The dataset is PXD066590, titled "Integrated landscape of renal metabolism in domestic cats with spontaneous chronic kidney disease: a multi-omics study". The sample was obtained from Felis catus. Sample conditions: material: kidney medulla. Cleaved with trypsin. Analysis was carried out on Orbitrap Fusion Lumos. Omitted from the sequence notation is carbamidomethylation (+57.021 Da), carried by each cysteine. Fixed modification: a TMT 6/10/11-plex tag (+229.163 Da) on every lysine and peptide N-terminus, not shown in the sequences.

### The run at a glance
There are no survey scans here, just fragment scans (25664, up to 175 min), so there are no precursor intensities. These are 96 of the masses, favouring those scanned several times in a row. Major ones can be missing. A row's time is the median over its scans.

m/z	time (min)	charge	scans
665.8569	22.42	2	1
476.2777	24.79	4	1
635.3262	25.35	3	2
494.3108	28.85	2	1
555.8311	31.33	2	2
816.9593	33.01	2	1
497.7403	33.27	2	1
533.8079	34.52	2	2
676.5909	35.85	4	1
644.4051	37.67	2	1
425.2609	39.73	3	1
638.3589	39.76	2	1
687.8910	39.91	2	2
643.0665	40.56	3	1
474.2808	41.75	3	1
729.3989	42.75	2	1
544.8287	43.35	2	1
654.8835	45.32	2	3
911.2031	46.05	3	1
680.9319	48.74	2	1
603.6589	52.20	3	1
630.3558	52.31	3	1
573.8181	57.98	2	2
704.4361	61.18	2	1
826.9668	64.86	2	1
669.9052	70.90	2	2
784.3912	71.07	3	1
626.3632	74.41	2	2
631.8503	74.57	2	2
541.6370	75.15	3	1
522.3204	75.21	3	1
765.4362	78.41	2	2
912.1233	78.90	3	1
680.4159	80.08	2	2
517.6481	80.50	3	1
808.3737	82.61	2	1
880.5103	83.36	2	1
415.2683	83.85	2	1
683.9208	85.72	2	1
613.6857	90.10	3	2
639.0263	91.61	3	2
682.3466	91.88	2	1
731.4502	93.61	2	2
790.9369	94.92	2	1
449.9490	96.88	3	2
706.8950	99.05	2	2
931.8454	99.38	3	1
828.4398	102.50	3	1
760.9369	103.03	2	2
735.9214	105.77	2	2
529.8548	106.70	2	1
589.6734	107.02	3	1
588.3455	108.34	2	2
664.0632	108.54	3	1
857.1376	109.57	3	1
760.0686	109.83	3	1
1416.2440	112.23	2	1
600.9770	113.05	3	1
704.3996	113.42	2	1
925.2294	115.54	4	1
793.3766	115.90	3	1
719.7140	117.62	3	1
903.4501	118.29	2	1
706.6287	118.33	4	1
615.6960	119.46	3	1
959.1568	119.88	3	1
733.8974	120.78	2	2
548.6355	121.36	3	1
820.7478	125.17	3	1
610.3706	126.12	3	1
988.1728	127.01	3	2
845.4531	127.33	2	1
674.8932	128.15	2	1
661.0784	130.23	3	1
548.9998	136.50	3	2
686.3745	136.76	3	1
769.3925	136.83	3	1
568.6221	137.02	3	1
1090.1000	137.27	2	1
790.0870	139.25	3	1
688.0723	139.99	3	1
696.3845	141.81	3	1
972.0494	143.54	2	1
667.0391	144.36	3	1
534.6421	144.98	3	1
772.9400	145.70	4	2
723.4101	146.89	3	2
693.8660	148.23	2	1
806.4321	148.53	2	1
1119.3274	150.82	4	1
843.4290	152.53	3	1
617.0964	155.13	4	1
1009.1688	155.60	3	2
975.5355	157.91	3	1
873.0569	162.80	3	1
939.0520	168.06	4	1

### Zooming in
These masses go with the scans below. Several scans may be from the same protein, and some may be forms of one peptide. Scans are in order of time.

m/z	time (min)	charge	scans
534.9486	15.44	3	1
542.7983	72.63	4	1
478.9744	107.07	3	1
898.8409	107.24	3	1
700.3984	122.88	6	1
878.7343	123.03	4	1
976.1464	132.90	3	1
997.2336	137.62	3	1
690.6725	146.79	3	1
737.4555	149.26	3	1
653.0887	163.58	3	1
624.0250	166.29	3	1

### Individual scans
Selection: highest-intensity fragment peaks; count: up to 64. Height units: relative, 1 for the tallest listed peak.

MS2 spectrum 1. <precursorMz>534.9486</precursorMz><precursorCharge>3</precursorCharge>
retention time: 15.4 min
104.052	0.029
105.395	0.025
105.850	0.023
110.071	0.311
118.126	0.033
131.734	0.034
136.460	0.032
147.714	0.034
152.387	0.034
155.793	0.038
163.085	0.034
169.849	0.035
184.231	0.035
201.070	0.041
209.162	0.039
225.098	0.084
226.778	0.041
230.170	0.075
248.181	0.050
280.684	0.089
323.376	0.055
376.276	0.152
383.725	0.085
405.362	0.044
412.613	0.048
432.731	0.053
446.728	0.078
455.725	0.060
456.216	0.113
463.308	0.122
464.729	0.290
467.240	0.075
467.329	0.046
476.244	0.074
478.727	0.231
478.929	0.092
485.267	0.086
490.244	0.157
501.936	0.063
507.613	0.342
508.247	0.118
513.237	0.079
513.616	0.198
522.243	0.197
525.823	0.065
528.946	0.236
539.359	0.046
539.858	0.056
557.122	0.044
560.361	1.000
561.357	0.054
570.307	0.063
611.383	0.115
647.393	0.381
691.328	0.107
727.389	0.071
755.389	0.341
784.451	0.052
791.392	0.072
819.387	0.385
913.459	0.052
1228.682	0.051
Peak annotations:
  376.276 y1
  463.308 y2
  560.361 y3
  280.684 y3^2
  647.393 y4
  784.451 y5
  485.267 y7^2
  691.328 b4
  819.387 b5
  478.727 b6^2
  522.243 b7^2
  383.725 y5-H2O^2
  570.307 b3-CH4SO
  755.389 b5-CH4SO
  513.237 b7-H2O^2
  791.392 a5
  513.616 precursor-CH4SO^3
  528.946 precursor-H2O^3
  225.098 HS internal
  104.052 M immonium
  110.071 H immonium
  230.170 whole tag
Call: QM[Oxidation]EGQHSPSK
Estimated probability: 0.99

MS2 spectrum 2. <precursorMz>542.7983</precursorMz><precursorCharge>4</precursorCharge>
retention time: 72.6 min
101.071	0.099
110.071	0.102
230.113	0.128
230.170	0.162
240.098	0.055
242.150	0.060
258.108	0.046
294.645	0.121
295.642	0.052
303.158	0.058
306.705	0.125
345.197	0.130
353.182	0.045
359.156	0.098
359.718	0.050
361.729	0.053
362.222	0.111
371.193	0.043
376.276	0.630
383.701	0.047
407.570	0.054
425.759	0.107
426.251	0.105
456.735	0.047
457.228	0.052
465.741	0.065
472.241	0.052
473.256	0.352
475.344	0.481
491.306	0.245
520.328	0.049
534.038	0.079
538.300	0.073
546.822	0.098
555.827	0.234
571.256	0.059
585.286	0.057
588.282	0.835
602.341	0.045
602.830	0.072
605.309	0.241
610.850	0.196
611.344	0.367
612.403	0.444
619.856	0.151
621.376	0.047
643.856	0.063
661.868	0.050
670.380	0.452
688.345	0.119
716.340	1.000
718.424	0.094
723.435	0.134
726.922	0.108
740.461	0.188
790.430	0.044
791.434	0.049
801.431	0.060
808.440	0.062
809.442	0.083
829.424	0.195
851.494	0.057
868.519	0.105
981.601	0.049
Peak annotations:
  376.276 y1
  475.344 y2
  612.403 y3
  306.705 y3^2
  740.461 y4
  868.519 y5
  981.601 y6
  491.306 y6^2
  555.827 y7^2
  619.856 y8^2
  670.380 y9^2
  726.922 y10^2
  345.197 b1
  473.256 b2
  588.282 b3
  716.340 b4
  829.424 b5
  723.435 y4-NH3
  362.222 y4-NH3^2
  851.494 y5-NH3
  426.251 y5-NH3^2
  546.822 y7-H2O^2
  610.850 y8-H2O^2
  611.344 y8-NH3^2
  661.868 y9-NH3^2
  571.256 b3-NH3
  688.345 a4
  801.431 a5
  538.300 precursor-H2O^4
  230.113 TQ internal
  240.098 QE-H2O internal
  242.150 QL internal
  258.108 QE internal
  353.182 QEL-H2O internal
  359.156 TQE internal
  371.193 QEL internal
  472.241 LTQE internal
  101.071 Q immonium
  110.071 H immonium
  230.170 whole tag
Call: DQDQLTQELQQHVK
Estimated probability: 0.99

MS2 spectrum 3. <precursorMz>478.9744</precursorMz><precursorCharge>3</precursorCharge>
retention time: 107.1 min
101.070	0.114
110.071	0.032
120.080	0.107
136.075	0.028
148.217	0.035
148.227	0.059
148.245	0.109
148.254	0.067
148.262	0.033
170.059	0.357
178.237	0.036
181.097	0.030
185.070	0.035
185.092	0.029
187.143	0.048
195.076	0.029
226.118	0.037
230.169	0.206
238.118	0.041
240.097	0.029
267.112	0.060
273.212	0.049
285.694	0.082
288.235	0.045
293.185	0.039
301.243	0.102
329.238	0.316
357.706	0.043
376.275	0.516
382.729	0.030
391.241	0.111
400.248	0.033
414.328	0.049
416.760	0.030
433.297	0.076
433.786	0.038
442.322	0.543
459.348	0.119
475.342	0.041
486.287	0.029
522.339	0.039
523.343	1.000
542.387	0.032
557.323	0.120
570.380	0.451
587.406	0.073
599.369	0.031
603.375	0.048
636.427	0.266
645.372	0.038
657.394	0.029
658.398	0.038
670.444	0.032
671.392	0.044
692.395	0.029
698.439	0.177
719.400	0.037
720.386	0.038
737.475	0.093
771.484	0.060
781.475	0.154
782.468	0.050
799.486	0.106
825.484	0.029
Peak annotations:
  376.275 y1
  523.343 y2
  636.427 y3
  737.475 y4
  329.238 b1
  442.322 b2
  570.380 b3
  698.439 b4
  799.486 b5
  781.475 b5-H2O
  301.243 a1
  414.328 a2
  542.387 a3
  670.444 a4
  101.070 Q immonium
  120.080 F immonium
  230.169 whole tag
Call: VIQQTLFK
Estimated probability: 0.99

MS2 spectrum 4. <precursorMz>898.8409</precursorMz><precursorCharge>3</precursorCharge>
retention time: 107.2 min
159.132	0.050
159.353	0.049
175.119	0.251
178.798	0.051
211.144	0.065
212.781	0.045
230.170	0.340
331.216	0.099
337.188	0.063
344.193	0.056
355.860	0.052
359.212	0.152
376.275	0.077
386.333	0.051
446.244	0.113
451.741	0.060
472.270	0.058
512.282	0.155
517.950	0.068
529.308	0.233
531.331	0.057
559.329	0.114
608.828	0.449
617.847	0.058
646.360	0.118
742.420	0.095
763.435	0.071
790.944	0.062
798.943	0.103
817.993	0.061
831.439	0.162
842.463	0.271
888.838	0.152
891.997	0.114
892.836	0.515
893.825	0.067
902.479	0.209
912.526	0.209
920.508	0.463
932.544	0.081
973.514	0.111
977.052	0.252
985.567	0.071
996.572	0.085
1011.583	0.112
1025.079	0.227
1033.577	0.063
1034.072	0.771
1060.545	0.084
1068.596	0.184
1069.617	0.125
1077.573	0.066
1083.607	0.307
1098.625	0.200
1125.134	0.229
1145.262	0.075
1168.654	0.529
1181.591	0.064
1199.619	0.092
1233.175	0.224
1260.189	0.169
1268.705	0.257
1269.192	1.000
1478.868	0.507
Peak annotations:
  175.119 y1
  529.308 y5
  742.420 y7
  912.526 y9
  1098.625 y11
  1478.868 y15
  817.993 y16^2
  932.544 y19^2
  996.572 y20^2
  1025.079 y21^2
  1068.596 y22^2
  1125.134 y23^2
  1168.654 y24^2
  359.212 b1
  446.244 b2
  559.329 b3
  646.360 b4
  831.439 b6
  902.479 b7
  973.514 b8
  1060.545 b9
  608.828 b10^2
  763.435 b13^2
  798.943 b14^2
  842.463 b15^2
  891.997 b16^2
  920.508 b17^2
  977.052 b18^2
  1034.072 b19^2
  1083.607 b20^2
  344.193 y3-NH3
  512.282 y5-NH3
  1199.619 b10-NH3
  331.216 a1
  531.331 a3
  892.836 precursor-H2O^3
  211.144 PL internal
  230.170 whole tag
Call: ESLSGQAASRPLVASVGLNVPASVR
Estimated probability: 0.99

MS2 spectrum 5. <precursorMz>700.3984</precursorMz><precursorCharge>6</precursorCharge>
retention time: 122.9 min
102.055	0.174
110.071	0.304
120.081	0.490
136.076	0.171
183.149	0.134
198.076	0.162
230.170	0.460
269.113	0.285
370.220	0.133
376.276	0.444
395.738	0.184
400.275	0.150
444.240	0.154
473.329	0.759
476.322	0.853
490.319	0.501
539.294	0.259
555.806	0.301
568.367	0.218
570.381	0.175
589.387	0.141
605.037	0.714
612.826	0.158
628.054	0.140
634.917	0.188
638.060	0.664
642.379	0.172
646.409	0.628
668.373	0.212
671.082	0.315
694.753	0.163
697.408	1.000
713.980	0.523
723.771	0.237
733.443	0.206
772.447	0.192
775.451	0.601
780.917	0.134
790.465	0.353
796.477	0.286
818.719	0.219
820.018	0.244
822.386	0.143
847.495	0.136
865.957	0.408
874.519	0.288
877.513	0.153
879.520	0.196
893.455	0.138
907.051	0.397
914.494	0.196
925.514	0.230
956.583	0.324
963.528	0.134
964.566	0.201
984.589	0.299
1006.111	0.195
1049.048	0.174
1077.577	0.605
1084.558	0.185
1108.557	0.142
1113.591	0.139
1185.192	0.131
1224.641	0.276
Peak annotations:
  376.276 y1
  713.980 y8^2
  476.322 y8^3
  820.018 y10^2
  907.051 y12^2
  605.037 y12^3
  956.583 y13^2
  638.060 y13^3
  1006.111 y14^2
  671.082 y14^3
  694.753 y15^3
  723.771 y16^3
  1185.192 y18^2
  790.465 y18^3
  879.520 y21^3
  400.275 b2
  568.367 b4
  697.408 b5
  796.477 b6
  925.514 b7
  780.917 b13^2
  914.494 b16^2
  1049.048 b19-H2O^2
  1084.558 b20-H2O^2
  102.055 E immonium
  110.071 H immonium
  230.170 whole tag
Call: IGPAEVENALAEHPAVAESAVVSSPDPIRKEVVK with an M+1 precursor
Estimated probability: 0.90

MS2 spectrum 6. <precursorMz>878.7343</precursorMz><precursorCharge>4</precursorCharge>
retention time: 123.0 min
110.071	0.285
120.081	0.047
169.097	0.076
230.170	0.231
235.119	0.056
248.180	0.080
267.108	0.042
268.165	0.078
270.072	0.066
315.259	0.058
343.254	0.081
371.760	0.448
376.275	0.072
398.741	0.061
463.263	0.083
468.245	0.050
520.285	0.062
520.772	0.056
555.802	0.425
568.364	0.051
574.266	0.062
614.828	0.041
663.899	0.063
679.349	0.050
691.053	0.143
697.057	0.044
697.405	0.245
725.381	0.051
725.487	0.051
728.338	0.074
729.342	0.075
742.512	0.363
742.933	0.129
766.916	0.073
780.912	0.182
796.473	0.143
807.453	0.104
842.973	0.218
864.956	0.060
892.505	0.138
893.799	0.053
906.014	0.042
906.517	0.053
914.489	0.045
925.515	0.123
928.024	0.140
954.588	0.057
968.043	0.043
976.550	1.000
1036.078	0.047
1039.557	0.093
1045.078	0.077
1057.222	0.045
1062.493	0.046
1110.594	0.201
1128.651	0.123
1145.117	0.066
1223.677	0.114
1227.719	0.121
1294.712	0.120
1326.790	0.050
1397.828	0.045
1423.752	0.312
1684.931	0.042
Peak annotations:
  376.275 y1
  742.512 y4
  371.760 y4^2
  954.588 y6
  1128.651 y8
  1227.719 y9
  1326.790 y10
  663.899 y10^2
  1397.828 y11
  742.933 y12^2
  807.453 y13^2
  1684.931 y14
  842.973 y14^2
  892.505 y15^2
  928.024 y16^2
  976.550 y17^2
  1045.078 y18^2
  697.057 y18^3
  1145.117 y20^2
  1057.222 y29^3
  343.254 b1
  568.364 b4
  697.405 b5
  796.473 b6
  925.515 b7
  1039.557 b8
  1110.594 b9
  1223.677 b10
  1294.712 b11
  1423.752 b12
  780.912 b13^2
  864.956 b15^2
  914.489 b16^2
  725.487 y4-NH3
  968.043 y17-NH3^2
  1036.078 y18-H2O^2
  315.259 a1
  169.097 PA internal
  235.119 HP internal
  267.108 EH internal
  268.165 PAV internal
  468.245 PAVAE internal
  110.071 H immonium
  230.170 whole tag
Call: IGPAEVENALAEHPAVAESAVVSSPDPIRK
Estimated probability: 0.99

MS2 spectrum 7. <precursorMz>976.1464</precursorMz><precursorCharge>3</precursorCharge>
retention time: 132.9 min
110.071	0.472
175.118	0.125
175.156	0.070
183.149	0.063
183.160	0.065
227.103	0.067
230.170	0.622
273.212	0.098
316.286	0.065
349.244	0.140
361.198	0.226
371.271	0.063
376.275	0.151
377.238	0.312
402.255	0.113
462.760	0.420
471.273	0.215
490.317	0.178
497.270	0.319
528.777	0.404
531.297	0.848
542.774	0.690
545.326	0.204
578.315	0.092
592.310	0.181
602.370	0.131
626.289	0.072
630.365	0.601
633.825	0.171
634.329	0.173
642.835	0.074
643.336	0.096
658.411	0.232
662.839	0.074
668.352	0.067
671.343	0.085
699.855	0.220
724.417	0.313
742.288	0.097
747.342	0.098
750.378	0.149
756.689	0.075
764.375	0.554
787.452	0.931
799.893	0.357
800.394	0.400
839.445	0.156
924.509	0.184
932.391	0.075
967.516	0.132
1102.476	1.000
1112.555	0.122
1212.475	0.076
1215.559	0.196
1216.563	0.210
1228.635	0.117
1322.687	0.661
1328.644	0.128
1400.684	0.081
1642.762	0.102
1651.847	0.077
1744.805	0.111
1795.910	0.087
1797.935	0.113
Peak annotations:
  175.118 y1
  361.198 y2
  747.342 y5
  1102.476 y8
  1215.559 y9
  1328.644 y10
  1642.762 y14
  377.238 b1
  545.326 b3
  658.411 b4
  787.452 b5
  924.509 b6
  462.760 b6^2
  542.774 b7^2
  592.310 b8^2
  642.835 b9^2
  671.343 b10^2
  699.855 b11^2
  764.375 b12^2
  799.893 b13^2
  633.825 b9-H2O^2
  349.244 a1
  227.103 PE internal
  742.288 PEEQEE internal
  110.071 H immonium
  230.170 whole tag
  634.329 b9-H2O^2 M+1
  643.336 b9^2 M+1
  800.394 b13^2 M+1
  1216.563 y9 M+1
Call: FPALEHCVTGGEALLPEEQEEWR
Estimated probability: 0.99

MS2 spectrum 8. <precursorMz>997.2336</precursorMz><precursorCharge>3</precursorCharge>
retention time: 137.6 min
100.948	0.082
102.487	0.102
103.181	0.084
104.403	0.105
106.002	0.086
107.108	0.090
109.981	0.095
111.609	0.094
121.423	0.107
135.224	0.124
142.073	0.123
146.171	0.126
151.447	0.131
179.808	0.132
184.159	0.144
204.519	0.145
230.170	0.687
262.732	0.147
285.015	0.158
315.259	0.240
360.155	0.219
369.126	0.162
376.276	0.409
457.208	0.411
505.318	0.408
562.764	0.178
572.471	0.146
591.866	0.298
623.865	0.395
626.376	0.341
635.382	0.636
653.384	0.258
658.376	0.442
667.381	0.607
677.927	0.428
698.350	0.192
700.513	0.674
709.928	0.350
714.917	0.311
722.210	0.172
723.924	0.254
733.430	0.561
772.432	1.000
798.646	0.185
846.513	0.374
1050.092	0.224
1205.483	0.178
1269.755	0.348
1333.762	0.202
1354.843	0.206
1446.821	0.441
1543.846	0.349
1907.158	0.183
Peak annotations:
  376.276 y1
  505.318 y2
  733.430 y4
  846.513 y5
  1543.846 y11
  772.432 y11^2
  700.513 b2
  623.865 b8^2
  1333.762 b9
  667.381 b9^2
  723.924 b10^2
  1269.755 b9-CH4SO
  658.376 b9-H2O^2
  714.917 b10-H2O^2
  315.259 a1
  360.155 PFD internal
  457.208 PPFD internal
  698.350 PPFDIQ internal
  230.170 whole tag
Call: IKPGSM[Oxidation]GTSIPPFDIQIIDEK
Estimated probability: 0.90

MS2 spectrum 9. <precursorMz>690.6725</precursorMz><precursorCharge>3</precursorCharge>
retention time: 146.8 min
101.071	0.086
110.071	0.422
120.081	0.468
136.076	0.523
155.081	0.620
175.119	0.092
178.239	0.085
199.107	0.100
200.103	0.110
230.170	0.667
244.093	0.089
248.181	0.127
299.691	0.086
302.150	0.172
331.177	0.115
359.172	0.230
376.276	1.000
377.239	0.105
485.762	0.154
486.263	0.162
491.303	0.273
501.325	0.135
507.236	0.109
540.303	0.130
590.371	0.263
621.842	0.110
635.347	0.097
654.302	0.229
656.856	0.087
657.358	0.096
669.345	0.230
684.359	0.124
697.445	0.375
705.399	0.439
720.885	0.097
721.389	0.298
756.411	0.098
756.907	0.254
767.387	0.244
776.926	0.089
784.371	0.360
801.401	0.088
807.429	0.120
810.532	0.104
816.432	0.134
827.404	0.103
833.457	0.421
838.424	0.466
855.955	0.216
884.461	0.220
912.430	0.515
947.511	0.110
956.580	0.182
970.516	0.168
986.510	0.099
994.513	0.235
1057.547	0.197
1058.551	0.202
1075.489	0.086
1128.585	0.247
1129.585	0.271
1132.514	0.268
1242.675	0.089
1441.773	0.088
Peak annotations:
  175.119 y1
  507.236 y4
  654.302 y5
  767.387 y6
  838.424 y7
  994.513 y9
  377.239 b1
  540.303 b2
  669.345 b3
  784.371 b4
  912.430 b5
  1075.489 b6
  1132.514 b7
  101.071 Q immonium
  120.081 F immonium
  136.076 Y immonium
  230.170 whole tag
Call: FYEDQYGVALFNSMR with an M+1 precursor
Estimated probability: 0.99

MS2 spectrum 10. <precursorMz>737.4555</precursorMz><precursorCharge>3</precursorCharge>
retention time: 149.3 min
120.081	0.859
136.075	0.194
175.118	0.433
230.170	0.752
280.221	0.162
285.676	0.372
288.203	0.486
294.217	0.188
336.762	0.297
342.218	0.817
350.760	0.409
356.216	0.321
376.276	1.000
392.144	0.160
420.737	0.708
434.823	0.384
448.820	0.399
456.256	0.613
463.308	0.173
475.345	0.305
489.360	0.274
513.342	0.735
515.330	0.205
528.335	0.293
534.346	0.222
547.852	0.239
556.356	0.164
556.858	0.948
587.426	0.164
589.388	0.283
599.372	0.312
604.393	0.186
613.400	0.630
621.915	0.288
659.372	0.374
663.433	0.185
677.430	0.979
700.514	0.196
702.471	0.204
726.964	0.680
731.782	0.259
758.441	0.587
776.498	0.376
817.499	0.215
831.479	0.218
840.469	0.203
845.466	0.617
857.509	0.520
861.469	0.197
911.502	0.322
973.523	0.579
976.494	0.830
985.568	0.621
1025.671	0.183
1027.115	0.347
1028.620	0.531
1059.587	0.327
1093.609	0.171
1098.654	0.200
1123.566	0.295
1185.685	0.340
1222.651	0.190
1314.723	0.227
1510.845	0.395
Peak annotations:
  175.118 y1
  288.203 y2
  659.372 y5
  758.441 y6
  857.509 y7
  985.568 y8
  1098.654 y9
  1185.685 y10
  1314.723 y11
  1510.845 y13
  587.426 b1
  294.217 b1^2
  700.514 b2
  350.760 b2^2
  448.820 b4^2
  1025.671 b5
  513.342 b5^2
  556.858 b6^2
  613.400 b7^2
  677.430 b8^2
  726.964 b9^2
  776.498 b10^2
  547.852 b6-H2O^2
  604.393 b7-H2O^2
  731.782 precursor-NH3^3
  230.170 whole tag
Call: KLPVESIQVVLEELR
Estimated probability: 0.99

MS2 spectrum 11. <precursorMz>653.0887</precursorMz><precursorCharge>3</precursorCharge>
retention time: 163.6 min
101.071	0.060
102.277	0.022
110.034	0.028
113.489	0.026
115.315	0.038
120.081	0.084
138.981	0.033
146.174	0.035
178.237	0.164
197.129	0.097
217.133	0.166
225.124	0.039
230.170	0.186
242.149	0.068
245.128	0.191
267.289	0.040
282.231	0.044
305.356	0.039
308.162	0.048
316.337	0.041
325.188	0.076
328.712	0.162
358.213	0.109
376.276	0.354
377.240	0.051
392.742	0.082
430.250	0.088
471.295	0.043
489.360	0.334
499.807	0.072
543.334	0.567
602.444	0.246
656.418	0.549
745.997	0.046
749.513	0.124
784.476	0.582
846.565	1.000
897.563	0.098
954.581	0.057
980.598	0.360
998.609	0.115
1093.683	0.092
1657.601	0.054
Peak annotations:
  376.276 y1
  489.360 y2
  602.444 y3
  749.513 y4
  846.565 y5
  430.250 b2
  543.334 b3
  656.418 b4
  784.476 b5
  897.563 b6
  998.609 b7
  980.598 b7-H2O
  1093.683 b8-H2O
  217.133 PF-CO internal
  242.149 LQ internal
  245.128 PF internal
  358.213 IPF internal
  471.295 IPFL internal
  101.071 Q immonium
  120.081 F immonium
  230.170 whole tag
Call: EALLQITIPFLLK
Estimated probability: 0.99

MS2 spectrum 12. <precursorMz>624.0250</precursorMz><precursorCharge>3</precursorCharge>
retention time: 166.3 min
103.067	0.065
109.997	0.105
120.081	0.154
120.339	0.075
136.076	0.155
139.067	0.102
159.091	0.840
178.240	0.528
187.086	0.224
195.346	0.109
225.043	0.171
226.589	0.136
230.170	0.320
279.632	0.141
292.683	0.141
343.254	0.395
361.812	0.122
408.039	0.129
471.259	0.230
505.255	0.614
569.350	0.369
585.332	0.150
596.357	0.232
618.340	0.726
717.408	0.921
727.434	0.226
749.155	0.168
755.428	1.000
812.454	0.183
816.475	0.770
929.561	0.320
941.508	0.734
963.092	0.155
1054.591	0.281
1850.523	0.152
Peak annotations:
  505.255 y4
  618.340 y5
  717.408 y6
  816.475 y7
  929.561 y8
  343.254 b1
  569.350 b3
  755.428 b4
  941.508 b5
  1054.591 b6
  727.434 a4
  159.091 W immonium
  230.170 whole tag
Call: LPEWWLVVIGCIR
Estimated probability: 0.99

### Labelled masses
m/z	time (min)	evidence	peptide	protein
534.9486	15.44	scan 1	QM[Oxidation]EGQHSPSK	CAST
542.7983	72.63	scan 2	DQDQLTQELQQHVK	ACSM1
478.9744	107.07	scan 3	VIQQTLFK	ACSM1
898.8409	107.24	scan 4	ESLSGQAASRPLVASVGLNVPASVR	UQCRFS1
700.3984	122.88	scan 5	IGPAEVENALAEHPAVAESAVVSSPDPIRKEVVK with an M+1 precursor	ACSM1
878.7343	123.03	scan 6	IGPAEVENALAEHPAVAESAVVSSPDPIRK	ACSM1
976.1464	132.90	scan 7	FPALEHCVTGGEALLPEEQEEWR	ACSM1
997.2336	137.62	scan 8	IKPGSM[Oxidation]GTSIPPFDIQIIDEK	ACSM1
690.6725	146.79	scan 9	FYEDQYGVALFNSMR with an M+1 precursor	NIBAN2
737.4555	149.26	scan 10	KLPVESIQVVLEELR	TWIST1
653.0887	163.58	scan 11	EALLQITIPFLLK	NIBAN2
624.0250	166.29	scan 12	LPEWWLVVIGCIR	ACSM1

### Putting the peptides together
- Scans 2, 3, 5, 6, 7, 8 and 12: 7 peptides of medium-chain acyl-CoA ligase (ACSM1, A0ABI7Z394). These scans cover residues 121-133, 301-308, 334-356, 384-404, 479-512 and 525-538 of its 577 residues.
- Scans 9 and 11: 2 peptides of PH domain-containing protein (NIBAN2, A0ABI7ZUD5). These scans cover residues 66-80 and 529-541 of its 780 residues.